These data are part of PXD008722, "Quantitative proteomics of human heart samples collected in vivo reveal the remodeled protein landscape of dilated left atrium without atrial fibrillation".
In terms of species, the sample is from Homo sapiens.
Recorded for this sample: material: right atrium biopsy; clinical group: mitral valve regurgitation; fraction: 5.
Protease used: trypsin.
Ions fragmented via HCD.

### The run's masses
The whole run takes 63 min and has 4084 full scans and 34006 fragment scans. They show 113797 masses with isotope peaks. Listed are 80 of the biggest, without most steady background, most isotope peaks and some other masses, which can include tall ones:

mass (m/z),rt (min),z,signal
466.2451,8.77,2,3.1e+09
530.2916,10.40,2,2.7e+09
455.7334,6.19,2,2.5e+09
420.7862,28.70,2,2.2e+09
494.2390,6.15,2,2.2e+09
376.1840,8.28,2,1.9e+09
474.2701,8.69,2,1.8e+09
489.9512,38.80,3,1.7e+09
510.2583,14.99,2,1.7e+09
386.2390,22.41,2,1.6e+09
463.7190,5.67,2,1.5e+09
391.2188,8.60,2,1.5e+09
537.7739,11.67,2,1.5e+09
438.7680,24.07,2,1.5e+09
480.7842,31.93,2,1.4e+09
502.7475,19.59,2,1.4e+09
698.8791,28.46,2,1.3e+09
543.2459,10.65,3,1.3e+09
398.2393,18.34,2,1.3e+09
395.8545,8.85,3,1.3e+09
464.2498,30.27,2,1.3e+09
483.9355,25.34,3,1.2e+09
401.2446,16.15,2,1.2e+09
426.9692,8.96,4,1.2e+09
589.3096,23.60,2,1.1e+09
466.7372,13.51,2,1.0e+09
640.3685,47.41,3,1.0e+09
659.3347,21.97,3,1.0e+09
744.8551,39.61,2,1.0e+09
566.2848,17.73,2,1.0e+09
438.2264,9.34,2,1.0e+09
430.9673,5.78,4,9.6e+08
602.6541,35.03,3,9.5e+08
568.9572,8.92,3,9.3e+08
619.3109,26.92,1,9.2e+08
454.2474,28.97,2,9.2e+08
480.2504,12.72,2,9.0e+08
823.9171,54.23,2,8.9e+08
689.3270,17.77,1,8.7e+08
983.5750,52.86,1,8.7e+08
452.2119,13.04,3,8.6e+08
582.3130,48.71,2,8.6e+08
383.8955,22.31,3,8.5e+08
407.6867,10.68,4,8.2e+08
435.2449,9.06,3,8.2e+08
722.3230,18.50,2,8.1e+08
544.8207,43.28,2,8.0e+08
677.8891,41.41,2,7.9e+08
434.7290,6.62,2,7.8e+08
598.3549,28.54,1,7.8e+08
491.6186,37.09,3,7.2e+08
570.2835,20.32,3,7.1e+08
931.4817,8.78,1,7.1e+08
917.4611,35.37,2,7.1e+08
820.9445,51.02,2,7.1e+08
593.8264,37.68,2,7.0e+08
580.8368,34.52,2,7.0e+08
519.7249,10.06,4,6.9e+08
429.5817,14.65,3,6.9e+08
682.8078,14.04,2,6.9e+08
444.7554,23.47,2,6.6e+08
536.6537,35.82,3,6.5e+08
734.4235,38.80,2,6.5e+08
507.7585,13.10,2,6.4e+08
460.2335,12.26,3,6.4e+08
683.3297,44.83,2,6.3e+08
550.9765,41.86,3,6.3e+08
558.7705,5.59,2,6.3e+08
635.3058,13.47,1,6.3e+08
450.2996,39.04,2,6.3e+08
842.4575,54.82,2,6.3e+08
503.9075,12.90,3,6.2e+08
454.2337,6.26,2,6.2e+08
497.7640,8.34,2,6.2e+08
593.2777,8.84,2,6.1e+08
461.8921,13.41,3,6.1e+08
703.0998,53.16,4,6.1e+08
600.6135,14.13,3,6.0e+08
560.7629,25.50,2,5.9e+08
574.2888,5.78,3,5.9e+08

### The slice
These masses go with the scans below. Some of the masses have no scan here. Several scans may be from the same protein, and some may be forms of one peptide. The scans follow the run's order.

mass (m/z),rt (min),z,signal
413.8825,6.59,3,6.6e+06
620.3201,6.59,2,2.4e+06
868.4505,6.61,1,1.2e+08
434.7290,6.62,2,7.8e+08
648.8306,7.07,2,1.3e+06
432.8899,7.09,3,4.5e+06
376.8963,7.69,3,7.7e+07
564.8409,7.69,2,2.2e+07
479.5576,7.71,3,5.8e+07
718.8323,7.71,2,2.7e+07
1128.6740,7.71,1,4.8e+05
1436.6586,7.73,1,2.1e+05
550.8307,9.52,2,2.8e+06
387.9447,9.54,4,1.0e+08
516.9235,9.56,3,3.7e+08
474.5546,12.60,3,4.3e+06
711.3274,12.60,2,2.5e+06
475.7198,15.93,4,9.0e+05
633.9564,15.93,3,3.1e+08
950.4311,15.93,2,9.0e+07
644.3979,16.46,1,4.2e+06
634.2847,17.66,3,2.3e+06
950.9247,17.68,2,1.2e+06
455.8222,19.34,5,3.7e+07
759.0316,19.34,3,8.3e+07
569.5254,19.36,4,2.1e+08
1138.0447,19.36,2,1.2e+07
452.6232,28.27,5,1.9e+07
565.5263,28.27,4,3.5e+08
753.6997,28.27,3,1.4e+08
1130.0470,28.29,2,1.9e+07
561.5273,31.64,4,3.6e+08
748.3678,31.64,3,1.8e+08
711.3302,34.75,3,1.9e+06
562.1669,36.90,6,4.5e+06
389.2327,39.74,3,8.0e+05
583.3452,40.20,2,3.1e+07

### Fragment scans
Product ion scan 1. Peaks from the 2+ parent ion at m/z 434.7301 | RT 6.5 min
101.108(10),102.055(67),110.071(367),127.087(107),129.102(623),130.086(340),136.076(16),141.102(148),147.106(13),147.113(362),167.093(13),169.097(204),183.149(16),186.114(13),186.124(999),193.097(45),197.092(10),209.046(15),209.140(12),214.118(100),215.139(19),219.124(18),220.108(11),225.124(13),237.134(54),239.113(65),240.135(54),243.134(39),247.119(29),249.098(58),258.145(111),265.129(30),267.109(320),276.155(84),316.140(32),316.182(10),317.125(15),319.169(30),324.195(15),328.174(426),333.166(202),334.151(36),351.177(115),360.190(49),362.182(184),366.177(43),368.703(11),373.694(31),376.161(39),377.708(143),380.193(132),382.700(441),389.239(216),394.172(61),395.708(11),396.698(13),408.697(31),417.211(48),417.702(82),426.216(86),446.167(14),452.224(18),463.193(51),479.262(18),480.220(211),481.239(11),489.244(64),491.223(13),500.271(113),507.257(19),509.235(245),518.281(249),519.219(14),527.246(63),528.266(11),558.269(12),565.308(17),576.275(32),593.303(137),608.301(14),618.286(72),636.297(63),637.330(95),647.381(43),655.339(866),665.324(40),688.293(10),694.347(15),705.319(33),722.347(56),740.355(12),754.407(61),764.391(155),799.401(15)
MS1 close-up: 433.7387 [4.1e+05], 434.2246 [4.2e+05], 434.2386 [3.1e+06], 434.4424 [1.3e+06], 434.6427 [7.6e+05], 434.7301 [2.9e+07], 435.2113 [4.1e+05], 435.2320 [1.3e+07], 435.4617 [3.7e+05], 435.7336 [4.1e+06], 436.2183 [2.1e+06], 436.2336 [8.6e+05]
Peak annotations:
ion	m/z
immonium K	101.108
immonium E	102.055
immonium H	110.071
y(1)-H2O	129.102
y(1)-NH3	130.086
y(1)	147.113
a(2)	186.124
b(2)-NH3	197.092
int(VH-CO)	209.140
b(2)	214.118
int(EL-CO)	215.139
int(EL-H2O)	225.124
int(VH)	237.134
int(HE-CO)	239.113
int(EL)	243.134
int(HE-H2O)	249.098
y(2)-H2O	258.145
int(HE)	267.109
y(2)	276.155
y(5)-H2O^2+	319.169
y(5)^2+	328.174
b(3)-H2O	333.166
b(3)-NH3	334.151
b(3)	351.177
int(HEL-H2O)	362.182
int(VHE)	366.177
y(6)-H2O^2+	368.703
y(6)^2+	377.708
int(HEL)	380.193
y(3)	389.239
p-NH3^2+	426.216
a(4)	452.224
b(4)-NH3	463.193
int(VHEL)	479.262
b(4)	480.220
y(4)-H2O	500.271
int(HELE)	509.235
y(4)	518.281
a(5)	565.308
b(5)-NH3	576.275
b(5)	593.303
y(5)-H2O	637.330
y(5)	655.339
a(6)	694.347
b(6)-NH3	705.319
b(6)	722.347
y(6)	754.407
Peptide call: NVHELEK
How sure: confident, 99%

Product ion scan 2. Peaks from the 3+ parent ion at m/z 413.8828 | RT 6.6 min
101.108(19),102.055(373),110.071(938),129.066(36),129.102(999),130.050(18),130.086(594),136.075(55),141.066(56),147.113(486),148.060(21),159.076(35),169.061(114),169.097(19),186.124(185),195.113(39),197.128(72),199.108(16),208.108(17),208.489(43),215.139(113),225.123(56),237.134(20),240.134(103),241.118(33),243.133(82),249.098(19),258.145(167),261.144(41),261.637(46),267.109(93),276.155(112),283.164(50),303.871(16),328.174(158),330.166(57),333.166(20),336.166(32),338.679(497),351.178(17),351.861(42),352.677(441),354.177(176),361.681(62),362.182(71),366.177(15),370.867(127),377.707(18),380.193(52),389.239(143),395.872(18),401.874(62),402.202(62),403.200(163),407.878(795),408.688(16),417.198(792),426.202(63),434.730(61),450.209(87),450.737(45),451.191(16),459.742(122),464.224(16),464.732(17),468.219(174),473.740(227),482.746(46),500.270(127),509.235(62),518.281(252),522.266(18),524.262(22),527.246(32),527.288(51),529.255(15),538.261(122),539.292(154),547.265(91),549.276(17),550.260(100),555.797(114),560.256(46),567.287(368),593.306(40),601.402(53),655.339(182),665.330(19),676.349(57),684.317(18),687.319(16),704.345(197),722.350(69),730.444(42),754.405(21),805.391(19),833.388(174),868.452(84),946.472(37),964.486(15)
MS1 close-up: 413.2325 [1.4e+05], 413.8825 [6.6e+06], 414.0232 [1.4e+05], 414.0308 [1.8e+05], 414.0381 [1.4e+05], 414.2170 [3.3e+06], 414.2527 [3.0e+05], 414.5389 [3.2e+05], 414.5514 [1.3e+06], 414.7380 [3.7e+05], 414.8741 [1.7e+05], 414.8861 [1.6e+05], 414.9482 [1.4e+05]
Relative to scan 1, the neutral mass is about 371.18 Da heavier. The peaks in common include that scan's y(1), y(2), y(3), y(4), y(5), y(5)^2+, y(6) and y(6)^2+. Shifted by that mass: that scan's b(3) to 722.350 (b(7) here), b(5) to 964.486 (b(9) here).
Peak annotations:
ion	m/z
immonium K	101.108
a(1)	102.055
immonium H	110.071
y(1)-H2O	129.102
y(1)-NH3	130.086
y(1)	147.113
a(2)	159.076
b(2)-H2O	169.061
int(GK)	186.124
int(EL-CO)	215.139
int(EL-H2O)	225.123
int(VH)	237.134
int(EL)	243.133
int(HE-H2O)	249.098
y(2)-H2O	258.145
int(HE)	267.109
y(2)	276.155
y(5)^2+	328.174
int(NVH)	351.178
y(9)^3+	351.861
b(7)-H2O^2+	352.677
b(4)-H2O	354.177
b(7)^2+	361.681
int(HEL-H2O)	362.182
int(VHE)	366.177
y(10)^3+	370.867
y(6)^2+	377.707
int(HEL)	380.193
y(3)	389.239
p-H2O^3+	407.878
b(8)-H2O^2+	417.198
b(8)^2+	426.202
y(7)^2+	434.730
b(5)-H2O	468.219
b(9)-H2O^2+	473.740
b(9)^2+	482.746
y(4)-H2O	500.270
int(HELE)	509.235
y(4)	518.281
y(9)^2+	527.288
b(10)-H2O^2+	538.261
b(10)^2+	547.265
y(10)^2+	555.797
b(6)-H2O	567.287
y(5)	655.339
b(7)-H2O	704.345
b(7)	722.350
y(6)	754.405
b(8)-H2O	833.388
y(7)	868.452
b(9)-H2O	946.472
b(9)	964.486
Peptide call: EGGKNVHELEK
How sure: confident, 99%

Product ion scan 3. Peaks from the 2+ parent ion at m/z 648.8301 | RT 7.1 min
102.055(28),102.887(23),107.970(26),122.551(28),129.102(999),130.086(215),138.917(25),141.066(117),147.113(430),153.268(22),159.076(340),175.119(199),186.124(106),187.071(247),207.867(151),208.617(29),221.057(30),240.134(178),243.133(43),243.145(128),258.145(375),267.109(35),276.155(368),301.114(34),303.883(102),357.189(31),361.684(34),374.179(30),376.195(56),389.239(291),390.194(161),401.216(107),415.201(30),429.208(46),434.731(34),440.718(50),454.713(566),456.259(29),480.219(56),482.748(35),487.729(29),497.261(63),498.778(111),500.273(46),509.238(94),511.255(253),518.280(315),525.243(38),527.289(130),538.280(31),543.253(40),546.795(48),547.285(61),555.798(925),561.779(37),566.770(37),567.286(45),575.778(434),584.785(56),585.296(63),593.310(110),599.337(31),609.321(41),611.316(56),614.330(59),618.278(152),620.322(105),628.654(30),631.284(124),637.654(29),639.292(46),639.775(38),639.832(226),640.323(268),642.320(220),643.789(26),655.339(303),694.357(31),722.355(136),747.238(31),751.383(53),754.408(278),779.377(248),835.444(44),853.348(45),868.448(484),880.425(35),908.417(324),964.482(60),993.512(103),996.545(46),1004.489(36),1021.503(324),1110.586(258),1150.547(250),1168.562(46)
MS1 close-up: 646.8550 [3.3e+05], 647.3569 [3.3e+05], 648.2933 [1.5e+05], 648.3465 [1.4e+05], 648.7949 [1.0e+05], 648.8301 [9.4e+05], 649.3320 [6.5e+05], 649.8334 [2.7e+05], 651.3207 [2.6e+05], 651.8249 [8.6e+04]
Compared with scan 2, this peptide measures about 57.02 Da heavier. Shared peaks include scan 2's y(3), y(4), y(5), y(6), y(7), y(7)^2+, y(9)^2+ and y(10)^2+. Moved by the same mass, divided by the ion's charge: that scan's b(7) to 779.377 (b(8) here), b(7)^2+ to 390.194 (b(8)^2+ here), b(8)^2+ to 454.713 (b(9)^2+ here), b(9) to 1021.503 (b(10) here), b(9)^2+ to 511.255 (b(10)^2+ here).
Peak annotations:
ion	m/z
immonium E	102.055
y(1)-H2O	129.102
y(1)-NH3	130.086
y(1)	147.113
a(2)	159.076
int(GK)	186.124
b(2)	187.071
int(EL)	243.133
int(KN)	243.145
y(2)-H2O	258.145
int(HE)	267.109
y(2)	276.155
b(4)	301.114
int(GGKN)	357.189
y(3)	389.239
b(8)^2+	390.194
a(5)	401.216
b(5)	429.208
y(7)^2+	434.731
b(9)^2+	454.713
int(NVHE)	480.219
y(8)^2+	498.778
y(4)-H2O	500.273
int(HELE)	509.238
b(10)^2+	511.255
y(4)	518.280
b(6)-H2O	525.243
y(9)^2+	527.289
b(6)	543.253
y(10)-H2O^2+	546.795
y(10)-NH3^2+	547.285
y(10)^2+	555.798
b(11)-H2O^2+	566.770
b(11)^2+	575.778
y(11)-H2O^2+	611.316
y(11)^2+	620.322
b(7)	642.320
y(5)	655.339
a(8)	751.383
y(6)	754.408
b(8)	779.377
y(7)	868.448
a(9)	880.425
b(9)	908.417
a(10)	993.512
y(8)	996.545
b(10)	1021.503
y(10)	1110.586
b(11)	1150.547
Peptide call: GEGGKNVHELEK
How sure: confident, 99%

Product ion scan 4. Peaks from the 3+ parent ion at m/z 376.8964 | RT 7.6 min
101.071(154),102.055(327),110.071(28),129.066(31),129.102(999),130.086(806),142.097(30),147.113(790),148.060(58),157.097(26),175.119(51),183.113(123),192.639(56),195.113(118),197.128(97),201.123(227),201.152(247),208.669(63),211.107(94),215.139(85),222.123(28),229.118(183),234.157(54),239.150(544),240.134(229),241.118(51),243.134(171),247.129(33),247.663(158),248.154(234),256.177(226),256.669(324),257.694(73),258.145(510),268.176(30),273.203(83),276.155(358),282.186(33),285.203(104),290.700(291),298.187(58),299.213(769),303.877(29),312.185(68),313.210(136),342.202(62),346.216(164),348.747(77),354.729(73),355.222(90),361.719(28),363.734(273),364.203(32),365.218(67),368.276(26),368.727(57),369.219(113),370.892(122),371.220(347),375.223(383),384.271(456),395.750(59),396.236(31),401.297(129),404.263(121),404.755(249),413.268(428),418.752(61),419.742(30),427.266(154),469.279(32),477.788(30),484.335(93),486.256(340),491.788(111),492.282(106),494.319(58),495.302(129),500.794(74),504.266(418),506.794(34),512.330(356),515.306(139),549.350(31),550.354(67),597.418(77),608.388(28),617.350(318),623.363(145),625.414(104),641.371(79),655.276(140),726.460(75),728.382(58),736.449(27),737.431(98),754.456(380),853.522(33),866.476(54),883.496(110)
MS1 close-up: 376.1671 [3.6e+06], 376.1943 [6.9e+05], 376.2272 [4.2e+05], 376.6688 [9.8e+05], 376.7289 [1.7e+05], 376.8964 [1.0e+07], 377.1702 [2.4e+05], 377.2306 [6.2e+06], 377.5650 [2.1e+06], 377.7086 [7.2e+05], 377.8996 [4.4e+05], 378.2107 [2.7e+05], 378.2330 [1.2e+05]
Peak annotations:
ion	m/z
immonium Q	101.071
immonium E	102.055
y(1)-H2O	129.102
y(1)-NH3	130.086
y(1)	147.113
b(3)^2+	192.639
int(EV-CO)	201.123
int(EV-H2O)	211.107
int(LE-CO)	215.139
int(EV)	229.118
b(2)-NH3	239.150
int(LE)	243.134
b(4)-H2O^2+	247.663
b(4)-NH3^2+	248.154
b(2)	256.177
b(4)^2+	256.669
y(2)-H2O	258.145
y(2)	276.155
int(RK)	285.203
b(5)^2+	313.210
int(LEV)	342.202
y(6)-H2O^2+	364.203
b(6)-H2O^2+	368.727
b(6)-NH3^2+	369.219
p-H2O^3+	370.892
p-NH3^3+	371.220
y(3)	375.223
b(3)	384.271
b(7)-NH3^2+	418.752
b(7)^2+	427.266
a(4)	484.335
y(4)-H2O	486.256
b(8)^2+	491.788
b(4)-H2O	494.319
b(4)-NH3	495.302
y(4)	504.266
y(8)-NH3^2+	506.794
b(4)	512.330
y(8)^2+	515.306
a(5)	597.418
b(5)-NH3	608.388
y(5)	617.350
b(5)	625.414
a(6)	726.460
y(6)-NH3	728.382
b(6)-H2O	736.449
b(6)-NH3	737.431
b(6)	754.456
b(7)	853.522
Peptide call: VRKQLEVEK
How sure: confident, 99%

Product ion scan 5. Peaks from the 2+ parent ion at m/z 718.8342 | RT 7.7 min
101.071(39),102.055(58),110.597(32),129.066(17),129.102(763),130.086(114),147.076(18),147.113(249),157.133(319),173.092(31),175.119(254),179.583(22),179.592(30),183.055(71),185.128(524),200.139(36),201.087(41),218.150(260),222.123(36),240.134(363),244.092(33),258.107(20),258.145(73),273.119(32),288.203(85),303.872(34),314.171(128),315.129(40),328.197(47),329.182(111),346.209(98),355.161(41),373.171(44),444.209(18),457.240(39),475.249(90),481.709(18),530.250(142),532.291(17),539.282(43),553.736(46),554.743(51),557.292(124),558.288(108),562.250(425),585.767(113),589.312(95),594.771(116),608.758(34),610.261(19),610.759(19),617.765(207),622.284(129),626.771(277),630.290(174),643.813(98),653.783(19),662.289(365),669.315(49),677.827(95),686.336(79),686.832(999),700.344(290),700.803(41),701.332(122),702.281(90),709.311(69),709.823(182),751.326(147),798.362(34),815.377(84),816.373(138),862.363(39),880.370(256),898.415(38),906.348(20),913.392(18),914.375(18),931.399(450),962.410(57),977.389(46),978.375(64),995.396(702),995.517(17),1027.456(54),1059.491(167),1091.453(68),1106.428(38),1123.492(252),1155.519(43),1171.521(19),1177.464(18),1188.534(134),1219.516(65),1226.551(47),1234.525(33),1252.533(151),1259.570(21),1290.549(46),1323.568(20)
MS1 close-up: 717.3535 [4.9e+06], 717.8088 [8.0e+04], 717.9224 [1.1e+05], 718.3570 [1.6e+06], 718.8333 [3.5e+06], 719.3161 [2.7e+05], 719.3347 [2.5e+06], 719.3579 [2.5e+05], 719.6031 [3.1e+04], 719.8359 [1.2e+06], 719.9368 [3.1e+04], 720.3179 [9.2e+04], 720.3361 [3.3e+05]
Peak annotations:
ion	m/z
immonium Q	101.071
immonium E	102.055
y(1)-H2O	129.102
y(1)-NH3	130.086
y(1)	147.113
a(2)	157.133
int(AE-CO)	173.092
b(2)	185.128
y(2)-H2O	200.139
int(AE)	201.087
y(2)	218.150
int(EK-H2O)	240.134
int(EQ)	258.107
int(EK)	258.145
b(3)	314.171
y(3)-H2O	328.197
y(3)-NH3	329.182
y(3)	346.209
int(EKD-H2O)	355.161
int(EKD)	373.171
int(AEKD)	444.209
y(4)-H2O	457.240
y(4)	475.249
b(8)^2+	481.709
y(9)-CH4SO^2+	530.250
b(5)-H2O	539.282
y(9)-NH3^2+	553.736
b(5)	557.292
y(5)-CH4SO	558.288
y(9)^2+	562.250
y(10)-CH4SO^2+	594.771
b(10)^2+	610.261
b(10)^2+ 13C	610.759
y(10)-H2O^2+	617.765
y(5)	622.284
y(10)^2+	626.771
y(11)-CH4SO^2+	630.290
y(11)^2+	662.289
b(6)	686.336
p-CH4SO^2+	686.832
p-H2O^2+	709.823
y(6)	751.326
b(7)	815.377
y(7)-CH4SO	816.373
y(7)-H2O	862.363
y(7)	880.370
b(8)-CH4SO	898.415
y(8)-CH4SO	931.399
b(8)	962.410
y(8)-H2O	977.389
y(8)-NH3	978.375
y(8)	995.396
b(9)-CH4SO	1027.456
y(9)-CH4SO	1059.491
b(9)	1091.453
y(9)	1123.492
b(10)-CH4SO	1155.519
y(10)-CH4SO	1188.534
b(10)	1219.516
b(11)-CH4SO	1226.551
y(10)-H2O	1234.525
y(10)	1252.533
y(11)-CH4SO	1259.570
b(11)	1290.549
y(11)	1323.568
Peptide call: LAEKDEEM(+15.99)EQAK
How sure: confident, 99%

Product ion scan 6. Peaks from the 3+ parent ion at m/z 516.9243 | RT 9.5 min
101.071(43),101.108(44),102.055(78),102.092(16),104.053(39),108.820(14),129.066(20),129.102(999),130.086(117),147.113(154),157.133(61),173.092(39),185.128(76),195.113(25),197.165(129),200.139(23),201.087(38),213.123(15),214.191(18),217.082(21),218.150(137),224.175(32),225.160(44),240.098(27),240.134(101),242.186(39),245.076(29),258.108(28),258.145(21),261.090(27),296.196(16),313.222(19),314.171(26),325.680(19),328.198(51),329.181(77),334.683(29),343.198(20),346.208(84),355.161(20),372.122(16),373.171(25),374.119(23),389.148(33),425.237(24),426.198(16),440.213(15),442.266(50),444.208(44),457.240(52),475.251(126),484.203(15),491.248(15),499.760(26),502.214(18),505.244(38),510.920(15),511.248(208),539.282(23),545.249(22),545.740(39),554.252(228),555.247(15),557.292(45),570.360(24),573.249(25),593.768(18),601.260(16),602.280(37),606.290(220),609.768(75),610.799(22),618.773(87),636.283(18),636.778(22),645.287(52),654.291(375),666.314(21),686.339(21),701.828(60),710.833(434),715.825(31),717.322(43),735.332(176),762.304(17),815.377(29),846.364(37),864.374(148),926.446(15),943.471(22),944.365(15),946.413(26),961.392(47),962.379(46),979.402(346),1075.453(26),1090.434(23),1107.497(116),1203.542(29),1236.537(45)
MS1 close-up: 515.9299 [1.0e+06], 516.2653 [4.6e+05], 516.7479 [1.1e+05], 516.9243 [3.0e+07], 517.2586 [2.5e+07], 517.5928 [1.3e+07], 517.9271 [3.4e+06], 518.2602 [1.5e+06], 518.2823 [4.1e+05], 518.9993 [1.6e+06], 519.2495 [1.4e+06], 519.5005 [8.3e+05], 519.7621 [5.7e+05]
Against scan 5, the neutral mass is about 112.10 Da heavier. Recurring here: scan 5's y(1), y(2), y(3) and y(4). Shifted by that mass, divided by the ion's charge: scan 5's b(10)^2+ to 666.314 (b(11)^2+ here), y(8) to 1107.497 (y(9) here).
Peak annotations:
ion	m/z
immonium Q	101.071
a(1)	101.108
immonium E	102.055
immonium M	104.053
y(1)-H2O	129.102
y(1)-NH3	130.086
y(1)	147.113
int(LA-CO)	157.133
int(AE-CO)	173.092
int(LA)	185.128
y(2)-H2O	200.139
int(AE)	201.087
b(4)-NH3^2+	213.123
a(2)	214.191
int(DE-CO)	217.082
y(2)	218.150
b(2)-H2O	224.175
b(2)-NH3	225.160
int(EQ-H2O)	240.098
int(EK-H2O)	240.134
b(2)	242.186
int(DE)	245.076
int(EQ)	258.108
int(EK)	258.145
int(EM)	261.090
b(3)-NH3	296.196
b(3)	313.222
int(LAE)	314.171
y(3)-H2O	328.198
y(3)-NH3	329.181
b(6)-NH3^2+	334.683
b(6)^2+	343.198
y(3)	346.208
int(EKD-H2O)	355.161
int(EKD)	373.171
int(DEE)	374.119
int(MEQ)	389.148
b(4)-NH3	425.237
b(4)	442.266
int(AEKD)	444.208
y(4)-H2O	457.240
y(4)	475.251
int(EKDE)	502.214
p-H2O^3+	510.920
p-NH3^3+	511.248
y(9)-H2O^2+	545.249
y(9)-NH3^2+	545.740
y(9)^2+	554.252
b(5)	570.360
b(10)-NH3^2+	593.768
b(10)^2+	602.280
y(5)	606.290
y(10)-H2O^2+	609.768
y(10)^2+	618.773
y(11)-H2O^2+	645.287
y(11)^2+	654.291
b(11)^2+	666.314
b(12)^2+	701.828
y(12)^2+	710.833
y(6)-H2O	717.322
y(6)	735.332
y(7)-H2O	846.364
y(7)	864.374
b(8)-NH3	926.446
b(8)	943.471
y(8)-H2O	961.392
y(8)-NH3	962.379
y(8)	979.402
y(9)	1107.497
y(10)	1236.537
Peptide call: KLAEKDEEMEQAK
How sure: confident, 99%

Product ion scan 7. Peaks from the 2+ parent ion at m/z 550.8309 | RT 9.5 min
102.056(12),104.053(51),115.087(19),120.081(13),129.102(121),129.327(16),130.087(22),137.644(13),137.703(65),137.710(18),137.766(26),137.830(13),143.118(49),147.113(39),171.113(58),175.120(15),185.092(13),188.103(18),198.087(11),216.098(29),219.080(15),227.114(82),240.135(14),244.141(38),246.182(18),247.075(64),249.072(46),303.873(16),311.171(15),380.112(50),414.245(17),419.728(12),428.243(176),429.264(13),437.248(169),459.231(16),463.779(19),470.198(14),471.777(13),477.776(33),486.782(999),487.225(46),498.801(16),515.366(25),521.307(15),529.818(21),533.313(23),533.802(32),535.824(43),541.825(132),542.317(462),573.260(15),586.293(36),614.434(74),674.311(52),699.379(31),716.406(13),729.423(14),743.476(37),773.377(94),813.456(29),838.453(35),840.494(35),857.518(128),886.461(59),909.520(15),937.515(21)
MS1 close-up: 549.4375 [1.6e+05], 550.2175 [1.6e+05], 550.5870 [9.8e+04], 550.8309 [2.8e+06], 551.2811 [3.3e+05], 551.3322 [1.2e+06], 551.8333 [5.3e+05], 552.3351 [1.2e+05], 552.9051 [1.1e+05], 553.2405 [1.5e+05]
Peak annotations:
ion	m/z
immonium E	102.056
y(1)-H2O	129.102
y(1)-NH3	130.087
y(1)	147.113
b(2)-NH3	227.114
b(2)	244.141
y(2)	246.182
b(7)-NH3^2+	419.728
b(7)^2+	428.243
y(7)^2+	429.264
a(4)	459.231
b(4)-NH3	470.198
b(8)^2+	477.776
b(4)	487.225
y(8)-NH3^2+	498.801
y(4)	515.366
p-H2O^2+	541.825
p-NH3^2+	542.317
b(5)	586.293
y(5)	614.434
b(6)	699.379
y(6)	743.476
b(7)-NH3	838.453
y(7)-NH3	840.494
y(7)	857.518
b(8)-NH3	937.515
Peptide call: SRNEVLRVK
How sure: confident, 99%

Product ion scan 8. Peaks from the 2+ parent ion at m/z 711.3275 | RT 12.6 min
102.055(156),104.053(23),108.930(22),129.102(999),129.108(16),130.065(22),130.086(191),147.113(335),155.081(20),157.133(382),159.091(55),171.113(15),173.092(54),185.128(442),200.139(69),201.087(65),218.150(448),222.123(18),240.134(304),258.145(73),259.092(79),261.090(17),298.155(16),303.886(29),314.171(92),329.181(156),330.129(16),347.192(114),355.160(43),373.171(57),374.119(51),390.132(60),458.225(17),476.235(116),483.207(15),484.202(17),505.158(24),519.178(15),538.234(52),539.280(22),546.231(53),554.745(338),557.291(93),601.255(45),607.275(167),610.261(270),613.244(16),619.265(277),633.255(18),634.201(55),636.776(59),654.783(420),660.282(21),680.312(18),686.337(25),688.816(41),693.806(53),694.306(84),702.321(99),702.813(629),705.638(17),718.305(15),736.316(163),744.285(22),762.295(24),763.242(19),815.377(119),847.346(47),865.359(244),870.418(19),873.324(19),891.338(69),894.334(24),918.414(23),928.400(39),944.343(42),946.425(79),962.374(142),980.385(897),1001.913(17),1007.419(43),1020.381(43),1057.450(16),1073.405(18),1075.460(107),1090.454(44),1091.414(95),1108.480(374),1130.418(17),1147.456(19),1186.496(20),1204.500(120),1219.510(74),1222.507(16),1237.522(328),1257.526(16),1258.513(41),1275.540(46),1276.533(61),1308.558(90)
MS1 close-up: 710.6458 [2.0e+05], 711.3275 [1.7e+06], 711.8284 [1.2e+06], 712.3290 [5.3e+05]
Against scan 5, this peptide measures about 15.01 Da lighter. Shared peaks include that scan's b(2), b(3), b(5), b(6), b(7), y(1) and y(2). Moved by the same mass: scan 5's b(10) to 1204.500, b(11) to 1275.540, y(5) to 607.275, y(6) to 736.316, y(7) to 865.359.
Peak annotations:
ion	m/z
immonium E	102.055
immonium M	104.053
y(1)-H2O	129.102
y(1)-NH3	130.086
y(1)	147.113
a(2)	157.133
int(AE-CO)	173.092
b(2)	185.128
y(2)-H2O	200.139
int(AE)	201.087
y(2)	218.150
int(EK-H2O)	240.134
int(EK)	258.145
int(EE)	259.092
int(EM)	261.090
b(3)	314.171
y(3)-H2O	329.181
int(EQ(+0.98)A)	330.129
y(3)	347.192
int(EKD-H2O)	355.160
int(EKD)	373.171
int(DEE)	374.119
int(EEM)	390.132
y(4)-H2O	458.225
y(4)	476.235
int(DEEM)	505.158
int(EEME)	519.178
b(9)^2+	538.234
b(5)-H2O	539.280
y(9)-NH3^2+	546.231
y(9)^2+	554.745
b(5)	557.291
y(5)	607.275
y(10)-H2O^2+	610.261
y(10)^2+	619.265
y(11)^2+	654.783
b(6)	686.337
p-H2O^2+	702.321
p-NH3^2+	702.813
y(6)-H2O	718.305
y(6)	736.316
b(7)	815.377
y(7)-H2O	847.346
y(7)	865.359
b(8)-H2O	928.400
b(8)	946.425
y(8)-H2O	962.374
y(8)	980.385
b(9)-H2O	1057.450
b(9)	1075.460
y(9)	1108.480
b(10)-H2O	1186.496
b(10)	1204.500
y(10)-H2O	1219.510
y(10)	1237.522
b(11)-H2O	1257.526
b(11)-NH3	1258.513
b(11)	1275.540
b(11) 13C	1276.533
y(11)	1308.558
Peptide call: LAEKDEEMEQ(+0.98)AK
How sure: confident, 99%

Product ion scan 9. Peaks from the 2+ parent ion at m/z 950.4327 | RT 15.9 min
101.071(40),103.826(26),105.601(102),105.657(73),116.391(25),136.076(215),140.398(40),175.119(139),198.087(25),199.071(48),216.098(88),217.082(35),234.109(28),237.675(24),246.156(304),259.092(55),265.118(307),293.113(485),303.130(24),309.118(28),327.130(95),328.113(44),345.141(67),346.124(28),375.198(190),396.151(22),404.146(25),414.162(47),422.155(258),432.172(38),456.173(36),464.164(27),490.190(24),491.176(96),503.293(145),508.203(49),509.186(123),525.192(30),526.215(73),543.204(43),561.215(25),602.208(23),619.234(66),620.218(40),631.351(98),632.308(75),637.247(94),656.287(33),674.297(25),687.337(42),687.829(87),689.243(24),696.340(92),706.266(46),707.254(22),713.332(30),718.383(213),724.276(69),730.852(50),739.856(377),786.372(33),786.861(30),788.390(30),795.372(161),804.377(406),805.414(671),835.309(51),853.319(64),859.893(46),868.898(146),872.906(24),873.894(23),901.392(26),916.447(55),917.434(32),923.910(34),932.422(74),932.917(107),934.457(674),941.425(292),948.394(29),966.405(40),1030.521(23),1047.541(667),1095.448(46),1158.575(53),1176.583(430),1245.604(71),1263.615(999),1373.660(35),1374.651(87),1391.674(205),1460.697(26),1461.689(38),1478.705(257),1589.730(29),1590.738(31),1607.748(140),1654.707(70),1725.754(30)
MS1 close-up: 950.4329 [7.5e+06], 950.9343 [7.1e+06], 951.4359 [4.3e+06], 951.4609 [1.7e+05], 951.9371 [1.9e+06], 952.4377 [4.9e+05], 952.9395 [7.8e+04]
Peak annotations:
ion	m/z
immonium Q	101.071
immonium Y	136.076
y(1)	175.119
int(SQ-H2O)	198.087
int(ES-H2O)	199.071
int(SQ)	216.098
int(ES)	217.082
y(2)	246.156
int(EE)	259.092
a(2)	265.118
b(2)	293.113
int(SQS)	303.130
int(ESQ-H2O)	327.130
int(EES-H2O)	328.113
int(ESQ)	345.141
int(EES)	346.124
y(3)	375.198
b(3)-H2O	404.146
b(3)	422.155
int(ESQS)	432.172
b(4)-H2O	491.176
y(4)	503.293
b(4)	509.186
b(5)-H2O	619.234
b(5)-NH3	620.218
y(5)	631.351
y(11)^2+	632.308
b(5)	637.247
y(12)-H2O^2+	687.337
y(12)-NH3^2+	687.829
y(12)^2+	696.340
b(6)-H2O	706.266
b(6)-NH3	707.254
y(6)	718.383
b(6)	724.276
y(13)-H2O^2+	730.852
y(13)^2+	739.856
y(7)-NH3	788.390
y(14)-H2O^2+	795.372
y(14)^2+	804.377
y(7)	805.414
b(7)-H2O	835.309
b(7)	853.319
y(15)-H2O^2+	859.893
y(15)^2+	868.898
y(8)-H2O	916.447
y(8)-NH3	917.434
y(8)	934.457
p-H2O^2+	941.425
b(8)-H2O	948.394
b(8)	966.405
y(9)-NH3	1030.521
y(9)	1047.541
b(9)	1095.448
y(10)-H2O	1158.575
y(10)	1176.583
y(11)-H2O	1245.604
y(11)	1263.615
y(12)-H2O	1373.660
y(12)-NH3	1374.651
y(12)	1391.674
y(13)-H2O	1460.697
y(13)-NH3	1461.689
y(13)	1478.705
y(14)-H2O	1589.730
y(14)-H2O 13C	1590.738
y(14)	1607.748
b(14)	1654.707
b(15)	1725.754
Peptide call: YEESQSELESSQKEAR
How sure: confident, 99%

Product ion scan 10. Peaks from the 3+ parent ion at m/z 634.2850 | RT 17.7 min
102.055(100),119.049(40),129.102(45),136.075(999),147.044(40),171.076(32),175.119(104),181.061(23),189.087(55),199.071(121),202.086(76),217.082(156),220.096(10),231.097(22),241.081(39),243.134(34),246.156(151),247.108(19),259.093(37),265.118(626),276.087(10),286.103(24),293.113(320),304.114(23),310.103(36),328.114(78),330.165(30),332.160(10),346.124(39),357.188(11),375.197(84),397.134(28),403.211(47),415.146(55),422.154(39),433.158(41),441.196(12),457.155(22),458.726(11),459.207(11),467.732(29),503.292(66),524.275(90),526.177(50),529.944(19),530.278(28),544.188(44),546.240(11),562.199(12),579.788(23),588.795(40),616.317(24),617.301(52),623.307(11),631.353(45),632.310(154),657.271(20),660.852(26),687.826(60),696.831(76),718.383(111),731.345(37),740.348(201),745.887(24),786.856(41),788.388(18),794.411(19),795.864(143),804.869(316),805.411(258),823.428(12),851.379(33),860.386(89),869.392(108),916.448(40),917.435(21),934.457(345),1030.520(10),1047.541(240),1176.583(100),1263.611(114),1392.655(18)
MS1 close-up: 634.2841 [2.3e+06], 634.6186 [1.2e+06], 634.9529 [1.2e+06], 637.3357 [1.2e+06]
Against scan 9, this peptide measures about 0.98 Da heavier. The peaks in common include that scan's y(5), y(6), y(7), y(8), y(9), y(10), y(11) and y(11)^2+. Moved by the same mass, divided by the ion's charge: that scan's y(12) to 1392.655, y(12)^2+ to 696.831, y(13)^2+ to 740.348, y(14)^2+ to 804.869, y(15)^2+ to 869.392.
Peak annotations:
ion	m/z
immonium E	102.055
immonium Y	136.075
y(1)	175.119
int(ES-CO)	189.087
int(ES-H2O)	199.071
int(ES)	217.082
int(EE-CO)	231.097
int(EE-H2O)	241.081
int(EL)	243.134
y(2)	246.156
int(EE)	259.093
a(2)	265.118
int(SQ(+0.98)S-H2O)	286.103
b(2)	293.113
int(SQ(+0.98)S)	304.114
int(EES-H2O)	328.114
int(SEL)	330.165
int(EES)	346.124
y(3)-H2O	357.188
y(3)	375.197
y(7)^2+	403.211
b(3)	422.154
int(ESQ(+0.98)S)	433.158
y(8)-H2O^2+	458.726
int(Q(+0.98)SEL)	459.207
y(8)^2+	467.732
y(4)	503.292
y(9)^2+	524.275
y(10)-H2O^2+	579.788
y(10)^2+	588.795
y(11)-H2O^2+	623.307
y(5)	631.353
y(11)^2+	632.310
y(12)-H2O^2+	687.826
y(12)^2+	696.831
y(6)	718.383
y(13)-H2O^2+	731.345
y(13)^2+	740.348
y(7)-NH3	788.388
y(14)-H2O^2+	795.864
y(14)^2+	804.869
y(7)	805.411
y(15)-H2O^2+	860.386
y(15)^2+	869.392
y(8)-H2O	916.448
y(8)-NH3	917.435
y(8)	934.457
y(9)-NH3	1030.520
y(9)	1047.541
y(10)	1176.583
y(11)	1263.611
y(12)	1392.655
Peptide call: YEESQ(+0.98)SELESSQKEAR
How sure: confident, 99%

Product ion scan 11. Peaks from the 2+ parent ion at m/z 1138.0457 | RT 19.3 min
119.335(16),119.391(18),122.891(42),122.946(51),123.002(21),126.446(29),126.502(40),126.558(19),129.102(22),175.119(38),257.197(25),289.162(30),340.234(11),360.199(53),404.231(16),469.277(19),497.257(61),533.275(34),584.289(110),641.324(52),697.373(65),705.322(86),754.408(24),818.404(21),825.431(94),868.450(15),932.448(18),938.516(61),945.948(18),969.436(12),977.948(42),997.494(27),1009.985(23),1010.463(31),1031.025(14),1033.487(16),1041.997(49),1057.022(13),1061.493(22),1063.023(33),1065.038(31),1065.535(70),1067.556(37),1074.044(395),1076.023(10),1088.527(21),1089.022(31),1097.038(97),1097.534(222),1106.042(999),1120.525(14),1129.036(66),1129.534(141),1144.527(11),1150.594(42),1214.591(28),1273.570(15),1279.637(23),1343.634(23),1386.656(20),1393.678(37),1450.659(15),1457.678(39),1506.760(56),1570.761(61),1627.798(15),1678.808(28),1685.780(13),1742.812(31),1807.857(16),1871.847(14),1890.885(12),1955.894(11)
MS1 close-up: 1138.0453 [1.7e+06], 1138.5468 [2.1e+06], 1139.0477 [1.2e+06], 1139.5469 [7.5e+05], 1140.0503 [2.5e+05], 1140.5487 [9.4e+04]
Peak annotations:
ion	m/z
y(1)	175.119
b(2)	257.197
y(2)	289.162
b(3)-CH4SO	340.234
y(3)	360.199
b(3)	404.231
b(4)-CH4SO	469.277
y(4)	497.257
b(4)	533.275
y(5)	584.289
b(6)-CH4SO	641.324
y(6)	697.373
b(6)	705.322
b(7)-CH4SO	754.408
b(7)	818.404
y(7)	825.431
b(8)-CH4SO	868.450
b(8)	932.448
y(8)	938.516
b(9)-CH4SO	997.494
b(9)	1061.493
y(9)	1067.556
p-CH4SO^2+	1106.042
p-H2O^2+	1129.036
p-NH3^2+	1129.534
b(10)-CH4SO	1144.527
y(10)-CH4SO	1150.594
y(10)	1214.591
b(11)-CH4SO	1273.570
y(11)-CH4SO	1279.637
y(11)	1343.634
b(12)-CH4SO	1386.656
y(12)-CH4SO	1393.678
b(12)	1450.659
y(12)	1457.678
y(13)-CH4SO	1506.760
y(13)	1570.761
b(14)-CH4SO	1627.798
y(15)-CH4SO	1678.808
y(14)	1685.780
y(15)	1742.812
y(16)-CH4SO	1807.857
y(16)	1871.847
Peptide call: KKM(+15.99)EGDLNEM(+15.99)EIQLSHANR
How sure: confident, 99%

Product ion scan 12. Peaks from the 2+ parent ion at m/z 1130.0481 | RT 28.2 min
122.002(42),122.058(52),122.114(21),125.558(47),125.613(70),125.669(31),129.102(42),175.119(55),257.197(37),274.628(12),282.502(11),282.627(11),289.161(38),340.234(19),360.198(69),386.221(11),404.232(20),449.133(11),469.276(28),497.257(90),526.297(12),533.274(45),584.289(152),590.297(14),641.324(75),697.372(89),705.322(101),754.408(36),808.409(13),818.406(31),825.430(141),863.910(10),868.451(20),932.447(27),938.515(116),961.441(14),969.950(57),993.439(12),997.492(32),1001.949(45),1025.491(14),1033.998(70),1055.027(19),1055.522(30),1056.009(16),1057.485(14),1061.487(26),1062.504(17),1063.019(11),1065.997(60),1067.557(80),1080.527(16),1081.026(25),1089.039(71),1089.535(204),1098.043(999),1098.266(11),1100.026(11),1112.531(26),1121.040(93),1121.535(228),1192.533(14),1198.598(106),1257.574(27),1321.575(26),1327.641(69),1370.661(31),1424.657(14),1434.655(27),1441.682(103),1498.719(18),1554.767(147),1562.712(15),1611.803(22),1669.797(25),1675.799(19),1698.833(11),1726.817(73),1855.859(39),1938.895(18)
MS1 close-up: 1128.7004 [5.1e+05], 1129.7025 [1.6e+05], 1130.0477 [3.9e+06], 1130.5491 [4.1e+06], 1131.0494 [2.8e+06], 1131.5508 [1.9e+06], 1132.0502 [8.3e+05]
Compared with scan 11, this peptide measures about 16.00 Da lighter. The peaks in common include scan 11's y(2), y(3), y(4), y(5), y(6), y(7), y(8) and y(9). Moved by the same mass: scan 11's b(12) to 1434.655, y(10) to 1198.598, y(11) to 1327.641, y(12) to 1441.682, y(13) to 1554.767.
Peak annotations:
ion	m/z
y(1)	175.119
b(2)	257.197
y(2)	289.161
b(3)-CH4SO	340.234
y(3)	360.198
b(3)-H2O	386.221
b(3)	404.232
int(M(+15.99)EGD)	449.133
b(4)-CH4SO	469.276
y(4)	497.257
b(5)-CH4SO	526.297
b(4)	533.274
y(5)	584.289
b(5)	590.297
b(6)-CH4SO	641.324
y(6)	697.372
b(6)	705.322
b(7)-CH4SO	754.408
y(7)-NH3	808.409
b(7)	818.406
y(7)	825.430
y(15)^2+	863.910
b(8)-CH4SO	868.451
b(8)	932.447
y(8)	938.515
y(17)-CH4SO^2+	969.950
y(17)-NH3^2+	993.439
b(9)-CH4SO	997.492
y(17)^2+	1001.949
y(18)-CH4SO^2+	1033.998
y(18)-NH3^2+	1057.485
b(9)	1061.487
y(18)^2+	1065.997
y(9)	1067.557
p-CH4SO^2+	1098.043
p-H2O^2+	1121.040
p-NH3^2+	1121.535
b(10)	1192.533
y(10)	1198.598
b(11)-CH4SO	1257.574
b(11)	1321.575
y(11)	1327.641
b(12)-CH4SO	1370.661
y(12)-NH3	1424.657
b(12)	1434.655
y(12)	1441.682
b(13)-CH4SO	1498.719
y(13)	1554.767
b(13)	1562.712
b(14)-CH4SO	1611.803
y(14)	1669.797
b(14)	1675.799
b(15)-CH4SO	1698.833
y(15)	1726.817
y(16)	1855.859
y(17)-CH4SO	1938.895
Peptide call: KKM(+15.99)EGDLNEMEIQLSHANR
How sure: confident, 99%

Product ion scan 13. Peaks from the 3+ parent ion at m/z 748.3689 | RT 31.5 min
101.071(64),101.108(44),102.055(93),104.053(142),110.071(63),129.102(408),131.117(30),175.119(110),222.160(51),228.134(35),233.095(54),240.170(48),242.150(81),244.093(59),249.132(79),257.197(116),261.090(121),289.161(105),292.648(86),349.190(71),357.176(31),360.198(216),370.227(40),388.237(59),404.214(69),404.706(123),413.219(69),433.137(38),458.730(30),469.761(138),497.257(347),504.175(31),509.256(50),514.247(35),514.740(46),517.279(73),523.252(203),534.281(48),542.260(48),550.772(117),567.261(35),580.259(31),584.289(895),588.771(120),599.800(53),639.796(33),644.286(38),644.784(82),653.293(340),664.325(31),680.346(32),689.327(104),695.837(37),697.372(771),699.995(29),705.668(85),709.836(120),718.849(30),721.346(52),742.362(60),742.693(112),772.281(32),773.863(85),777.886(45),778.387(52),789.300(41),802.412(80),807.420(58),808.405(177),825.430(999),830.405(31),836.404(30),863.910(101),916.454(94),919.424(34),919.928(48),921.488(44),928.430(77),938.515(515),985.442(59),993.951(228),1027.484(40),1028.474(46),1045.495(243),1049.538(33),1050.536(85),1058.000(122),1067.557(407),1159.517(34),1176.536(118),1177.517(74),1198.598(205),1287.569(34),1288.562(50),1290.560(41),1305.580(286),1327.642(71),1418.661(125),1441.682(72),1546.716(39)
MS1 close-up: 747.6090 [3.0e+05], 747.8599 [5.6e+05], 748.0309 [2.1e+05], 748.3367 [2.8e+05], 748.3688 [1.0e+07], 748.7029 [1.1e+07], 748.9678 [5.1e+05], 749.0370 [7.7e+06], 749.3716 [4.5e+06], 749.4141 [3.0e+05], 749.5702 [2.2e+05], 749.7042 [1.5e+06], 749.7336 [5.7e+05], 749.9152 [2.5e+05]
Against scan 12, the neutral mass is about 16.00 Da lighter. The peaks in common include that scan's y(6), y(7), y(8), y(9), y(10), y(11), y(12) and y(15)^2+. Shifted by that mass: scan 12's b(3) to 388.237, b(4) to 517.279, b(6) to 689.327, b(7) to 802.412, b(8) to 916.454.
Peak annotations:
ion	m/z
immonium Q	101.071
a(1)	101.108
immonium E	102.055
immonium M	104.053
immonium H	110.071
b(2)^2+	129.102
y(1)	175.119
int(LN)	228.134
int(ME-CO)	233.095
b(2)-NH3	240.170
int(IQ)	242.150
int(NE)	244.093
y(4)^2+	249.132
b(2)	257.197
int(ME)	261.090
y(2)	289.161
y(5)^2+	292.648
y(6)^2+	349.190
int(LNE)	357.176
y(3)	360.198
b(3)-H2O	370.227
b(3)	388.237
y(7)-H2O^2+	404.214
y(7)-NH3^2+	404.706
y(7)^2+	413.219
int(MEGD)	433.137
b(8)^2+	458.730
y(8)^2+	469.761
y(4)	497.257
int(NEME)	504.175
b(9)-H2O^2+	514.247
b(9)-NH3^2+	514.740
b(4)	517.279
b(9)^2+	523.252
y(9)^2+	534.281
y(5)-NH3	567.261
b(10)-NH3^2+	580.259
y(5)	584.289
b(10)^2+	588.771
y(10)^2+	599.800
b(11)-H2O^2+	644.286
b(11)-NH3^2+	644.784
b(11)^2+	653.293
y(11)^2+	664.325
y(6)-NH3	680.346
b(6)	689.327
y(6)	697.372
y(18)^3+	705.668
b(12)^2+	709.836
y(12)^2+	721.346
p-H2O^3+	742.362
p-NH3^3+	742.693
b(13)^2+	773.863
y(13)^2+	777.886
y(13)^2+ 13C	778.387
b(7)	802.412
y(7)-H2O	807.420
y(7)-NH3	808.405
y(7)	825.430
b(14)^2+	830.405
y(15)^2+	863.910
b(8)	916.454
y(16)-H2O^2+	919.424
y(16)-H2O^2+ 13C	919.928
y(8)-NH3	921.488
y(16)^2+	928.430
y(8)	938.515
y(17)-NH3^2+	985.442
y(17)^2+	993.951
b(9)-H2O	1027.484
b(9)-NH3	1028.474
b(9)	1045.495
y(9)-H2O	1049.538
y(9)-NH3	1050.536
y(18)^2+	1058.000
y(9)	1067.557
b(10)-NH3	1159.517
b(10)	1176.536
y(10)	1198.598
b(11)-H2O	1287.569
b(11)-NH3	1288.562
b(11)	1305.580
y(11)	1327.642
b(12)	1418.661
y(12)	1441.682
b(13)	1546.716
Peptide call: KKMEGDLNEMEIQLSHANR
How sure: confident, 99%

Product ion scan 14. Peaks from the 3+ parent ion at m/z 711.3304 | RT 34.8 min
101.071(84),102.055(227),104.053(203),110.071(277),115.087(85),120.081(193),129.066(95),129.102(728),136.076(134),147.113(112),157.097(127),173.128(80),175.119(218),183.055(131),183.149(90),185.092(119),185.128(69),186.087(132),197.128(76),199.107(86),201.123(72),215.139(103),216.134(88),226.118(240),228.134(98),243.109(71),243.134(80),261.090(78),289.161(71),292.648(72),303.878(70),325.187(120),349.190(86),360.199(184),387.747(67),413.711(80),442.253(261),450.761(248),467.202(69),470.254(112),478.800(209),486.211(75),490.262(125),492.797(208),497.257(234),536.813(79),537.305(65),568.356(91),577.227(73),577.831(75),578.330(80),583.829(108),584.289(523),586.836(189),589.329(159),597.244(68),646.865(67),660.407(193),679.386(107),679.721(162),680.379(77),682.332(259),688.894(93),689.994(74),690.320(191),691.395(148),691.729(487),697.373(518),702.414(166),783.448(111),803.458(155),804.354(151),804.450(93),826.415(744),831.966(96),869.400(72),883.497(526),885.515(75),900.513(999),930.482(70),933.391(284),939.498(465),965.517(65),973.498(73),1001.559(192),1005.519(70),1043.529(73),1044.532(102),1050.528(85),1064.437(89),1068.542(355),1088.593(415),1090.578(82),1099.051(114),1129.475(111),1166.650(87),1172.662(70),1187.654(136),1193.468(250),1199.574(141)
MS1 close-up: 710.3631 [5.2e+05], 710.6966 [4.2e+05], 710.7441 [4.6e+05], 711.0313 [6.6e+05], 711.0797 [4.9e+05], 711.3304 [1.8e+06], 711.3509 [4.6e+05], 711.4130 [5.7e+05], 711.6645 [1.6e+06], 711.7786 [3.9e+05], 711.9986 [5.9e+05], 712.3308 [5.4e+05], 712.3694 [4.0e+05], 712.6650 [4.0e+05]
Relative to scan 12, the neutral mass is about 127.11 Da lighter. Recurring here: scan 12's y(1), y(2), y(3), y(4), y(5) and y(6).
Peak annotations:
ion	m/z
immonium E	102.055
immonium M	104.053
immonium H	110.071
y(1)	175.119
y(2)	289.161
y(5)^2+	292.648
y(6)^2+	349.190
y(3)	360.199
y(7)^2+	413.711
b(8)^2+	467.202
y(8)^2+	470.254
y(4)	497.257
b(5)	577.227
y(5)	584.289
b(10)^2+	597.244
p-CH4SO^3+	689.994
y(6)	697.373
b(7)	804.354
y(7)	826.415
b(8)-CH4SO	869.400
b(8)	933.391
y(8)	939.498
y(9)-H2O	1050.528
b(9)	1064.437
y(9)	1068.542
b(10)-CH4SO	1129.475
b(10)	1193.468
y(10)	1199.574
Peptide call: KM(+15.99)EGDLNEMEIQ(+0.98)LSHANR
How sure: confident, 99%

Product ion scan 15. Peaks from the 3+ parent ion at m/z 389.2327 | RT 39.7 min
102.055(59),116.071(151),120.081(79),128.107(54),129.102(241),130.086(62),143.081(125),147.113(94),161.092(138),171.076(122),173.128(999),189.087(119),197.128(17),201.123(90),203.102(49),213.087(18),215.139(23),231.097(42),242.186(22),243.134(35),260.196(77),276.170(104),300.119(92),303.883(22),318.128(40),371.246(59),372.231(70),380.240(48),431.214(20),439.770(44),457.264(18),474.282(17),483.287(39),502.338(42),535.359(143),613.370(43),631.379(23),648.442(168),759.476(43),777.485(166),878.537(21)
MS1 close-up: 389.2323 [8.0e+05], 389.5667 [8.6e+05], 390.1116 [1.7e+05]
Peak annotations:
ion	m/z
immonium E	102.055
immonium F	120.081
y(1)-H2O	129.102
y(1)-NH3	130.086
y(1)	147.113
int(ST-CO)	161.092
int(ST-H2O)	171.076
a(2)	173.128
int(ST)	189.087
b(2)	201.123
int(TE-CO)	203.102
int(TE-H2O)	213.087
int(EL-CO)	215.139
int(TE)	231.097
y(2)-H2O	242.186
int(EL)	243.134
y(2)	260.196
int(FK)	276.170
int(STE-H2O)	300.119
int(STE)	318.128
y(6)-H2O^2+	380.240
int(LSTE)	431.214
y(7)^2+	439.770
y(8)-H2O^2+	474.282
y(8)^2+	483.287
int(LFKL)	502.338
y(4)	535.359
y(5)	648.442
y(6)-H2O	759.476
y(6)	777.485
y(7)	878.537
Peptide call: SLSTELFKLK
How sure: possible, 50%
Close rivals: SLSTELFKIK [possible, 50%]
Mass alone cannot separate the I and L versions.

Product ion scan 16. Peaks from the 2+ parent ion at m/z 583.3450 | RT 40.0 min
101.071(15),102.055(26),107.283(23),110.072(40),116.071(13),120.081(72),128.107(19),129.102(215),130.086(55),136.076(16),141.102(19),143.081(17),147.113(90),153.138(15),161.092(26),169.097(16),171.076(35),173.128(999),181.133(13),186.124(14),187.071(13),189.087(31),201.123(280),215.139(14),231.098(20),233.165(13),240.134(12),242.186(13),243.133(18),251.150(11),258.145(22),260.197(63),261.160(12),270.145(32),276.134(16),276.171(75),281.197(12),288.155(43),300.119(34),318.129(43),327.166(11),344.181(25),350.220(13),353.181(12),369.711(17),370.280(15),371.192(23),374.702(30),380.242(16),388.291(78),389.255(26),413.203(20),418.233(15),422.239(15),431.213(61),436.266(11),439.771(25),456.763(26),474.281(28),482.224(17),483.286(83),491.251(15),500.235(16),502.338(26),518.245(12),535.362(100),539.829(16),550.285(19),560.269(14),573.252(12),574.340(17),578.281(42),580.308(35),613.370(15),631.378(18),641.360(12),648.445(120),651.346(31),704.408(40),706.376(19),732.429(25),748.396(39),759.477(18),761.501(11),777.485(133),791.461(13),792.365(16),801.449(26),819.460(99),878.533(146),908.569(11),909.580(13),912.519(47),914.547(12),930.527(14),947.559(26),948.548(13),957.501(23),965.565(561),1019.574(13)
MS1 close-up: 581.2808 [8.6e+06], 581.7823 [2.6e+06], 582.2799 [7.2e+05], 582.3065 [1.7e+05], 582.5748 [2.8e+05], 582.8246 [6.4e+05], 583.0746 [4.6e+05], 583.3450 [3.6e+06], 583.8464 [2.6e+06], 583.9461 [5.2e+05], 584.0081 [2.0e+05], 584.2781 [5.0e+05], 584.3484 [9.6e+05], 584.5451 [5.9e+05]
Peak annotations:
ion	m/z
immonium E	102.055
immonium F	120.081
y(1)-H2O	129.102
y(1)-NH3	130.086
y(1)	147.113
int(ST-CO)	161.092
int(ST-H2O)	171.076
a(2)	173.128
int(ST)	189.087
b(2)	201.123
int(EL-CO)	215.139
int(TE)	231.098
int(LF-CO)	233.165
y(2)-H2O	242.186
int(EL)	243.133
y(2)	260.197
int(LF)	261.160
b(3)-H2O	270.145
int(FK)	276.171
b(3)	288.155
int(STE-H2O)	300.119
int(STE)	318.129
int(TEL)	344.181
y(3)-H2O	370.280
b(4)-H2O	371.192
y(6)-H2O^2+	380.242
y(3)	388.291
int(LFK)	389.255
int(LSTE)	431.213
y(7)^2+	439.771
y(8)-H2O^2+	474.281
y(8)^2+	483.286
int(TELF)	491.251
b(5)-H2O	500.235
int(LFKL)	502.338
b(5)	518.245
y(4)	535.362
y(9)^2+	539.829
p-H2O^2+	574.340
y(5)	648.445
y(6)-H2O	759.477
y(6)	777.485
y(7)	878.533
y(8)-H2O	947.559
y(8)	965.565
b(9)	1019.574
Peptide call: SLSTELFKLK
How sure: possible, 50%
Close rivals: SLSTELFKIK [possible, 50%]
Mass alone cannot separate the I and L versions.
Probably co-isolated: GKLHVLLFKEEGEVPASAFQK (4+), giving b(2) 186.124, y(3) 422.239, b(4) 436.266, y(5) 580.308, y(6) 651.346, y(7) 748.396, b(7) 761.501, b(8) 908.569

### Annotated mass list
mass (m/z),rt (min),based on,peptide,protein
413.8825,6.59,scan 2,EGGKNVHELEK,MYH6
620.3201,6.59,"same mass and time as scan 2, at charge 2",EGGKNVHELEK,MYH6
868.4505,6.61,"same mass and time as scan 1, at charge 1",NVHELEK,MYH6 (or a close relative)
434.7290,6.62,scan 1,NVHELEK,MYH6 (or a close relative)
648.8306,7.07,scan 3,GEGGKNVHELEK,MYH6
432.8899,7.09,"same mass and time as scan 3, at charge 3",GEGGKNVHELEK,MYH6
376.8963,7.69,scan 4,VRKQLEVEK,MYH6
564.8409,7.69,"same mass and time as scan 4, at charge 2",VRKQLEVEK,MYH6
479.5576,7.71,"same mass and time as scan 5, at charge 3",LAEKDEEM(+15.99)EQAK,MYH6 (or a close relative)
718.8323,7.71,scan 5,LAEKDEEM(+15.99)EQAK,MYH6 (or a close relative)
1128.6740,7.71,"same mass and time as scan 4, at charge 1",VRKQLEVEK,MYH6
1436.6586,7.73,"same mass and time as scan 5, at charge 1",LAEKDEEM(+15.99)EQAK,MYH6 (or a close relative)
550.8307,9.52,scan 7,SRNEVLRVK,MYH6
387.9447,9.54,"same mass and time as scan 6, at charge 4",KLAEKDEEMEQAK,MYH6 (or a close relative)
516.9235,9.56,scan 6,KLAEKDEEMEQAK,MYH6 (or a close relative)
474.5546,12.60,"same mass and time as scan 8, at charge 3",LAEKDEEMEQ(+0.98)AK,MYH6 (or a close relative)
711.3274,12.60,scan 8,LAEKDEEMEQ(+0.98)AK,MYH6 (or a close relative)
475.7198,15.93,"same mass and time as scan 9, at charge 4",YEESQSELESSQKEAR,MYH6 (or a close relative)
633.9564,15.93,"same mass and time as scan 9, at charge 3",YEESQSELESSQKEAR,MYH6 (or a close relative)
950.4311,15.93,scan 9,YEESQSELESSQKEAR,MYH6 (or a close relative)
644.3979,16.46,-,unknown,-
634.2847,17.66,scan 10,YEESQ(+0.98)SELESSQKEAR,MYH6 (or a close relative)
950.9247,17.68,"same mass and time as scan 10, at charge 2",YEESQ(+0.98)SELESSQKEAR,MYH6 (or a close relative)
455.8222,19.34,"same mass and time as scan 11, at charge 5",KKM(+15.99)EGDLNEM(+15.99)EIQLSHANR,MYH6 (or a close relative)
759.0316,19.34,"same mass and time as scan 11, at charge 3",KKM(+15.99)EGDLNEM(+15.99)EIQLSHANR,MYH6 (or a close relative)
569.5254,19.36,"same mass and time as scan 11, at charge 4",KKM(+15.99)EGDLNEM(+15.99)EIQLSHANR,MYH6 (or a close relative)
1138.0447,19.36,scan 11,KKM(+15.99)EGDLNEM(+15.99)EIQLSHANR,MYH6 (or a close relative)
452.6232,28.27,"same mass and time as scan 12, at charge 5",KKM(+15.99)EGDLNEMEIQLSHANR,MYH6 (or a close relative)
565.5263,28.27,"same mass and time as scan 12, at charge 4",KKM(+15.99)EGDLNEMEIQLSHANR,MYH6 (or a close relative)
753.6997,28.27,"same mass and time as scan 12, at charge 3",KKM(+15.99)EGDLNEMEIQLSHANR,MYH6 (or a close relative)
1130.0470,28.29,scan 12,KKM(+15.99)EGDLNEMEIQLSHANR,MYH6 (or a close relative)
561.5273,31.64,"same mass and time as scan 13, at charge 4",KKMEGDLNEMEIQLSHANR,MYH6 (or a close relative)
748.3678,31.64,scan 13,KKMEGDLNEMEIQLSHANR,MYH6 (or a close relative)
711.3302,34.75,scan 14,KM(+15.99)EGDLNEMEIQ(+0.98)LSHANR,MYH6 (or a close relative)
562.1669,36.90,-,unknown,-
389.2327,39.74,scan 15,SLSTELFKLK (I or L uncertain),MYH6 (or a close relative)
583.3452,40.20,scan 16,SLSTELFKLK (I or L uncertain),MYH6 (or a close relative)

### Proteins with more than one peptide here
- Scans 1, 2, 3, 4, 5, 6, 7, 8, 9, 10, 11, 12, 13, 14, 15 and 16: 11 peptides of Myosin-6 (MYH6, P13533). These scans cover residues 1462-1487, 1519-1539, 1577-1589 and 1609-1636 of its 1939 residues. 7 of the peptides could also come from a close relative.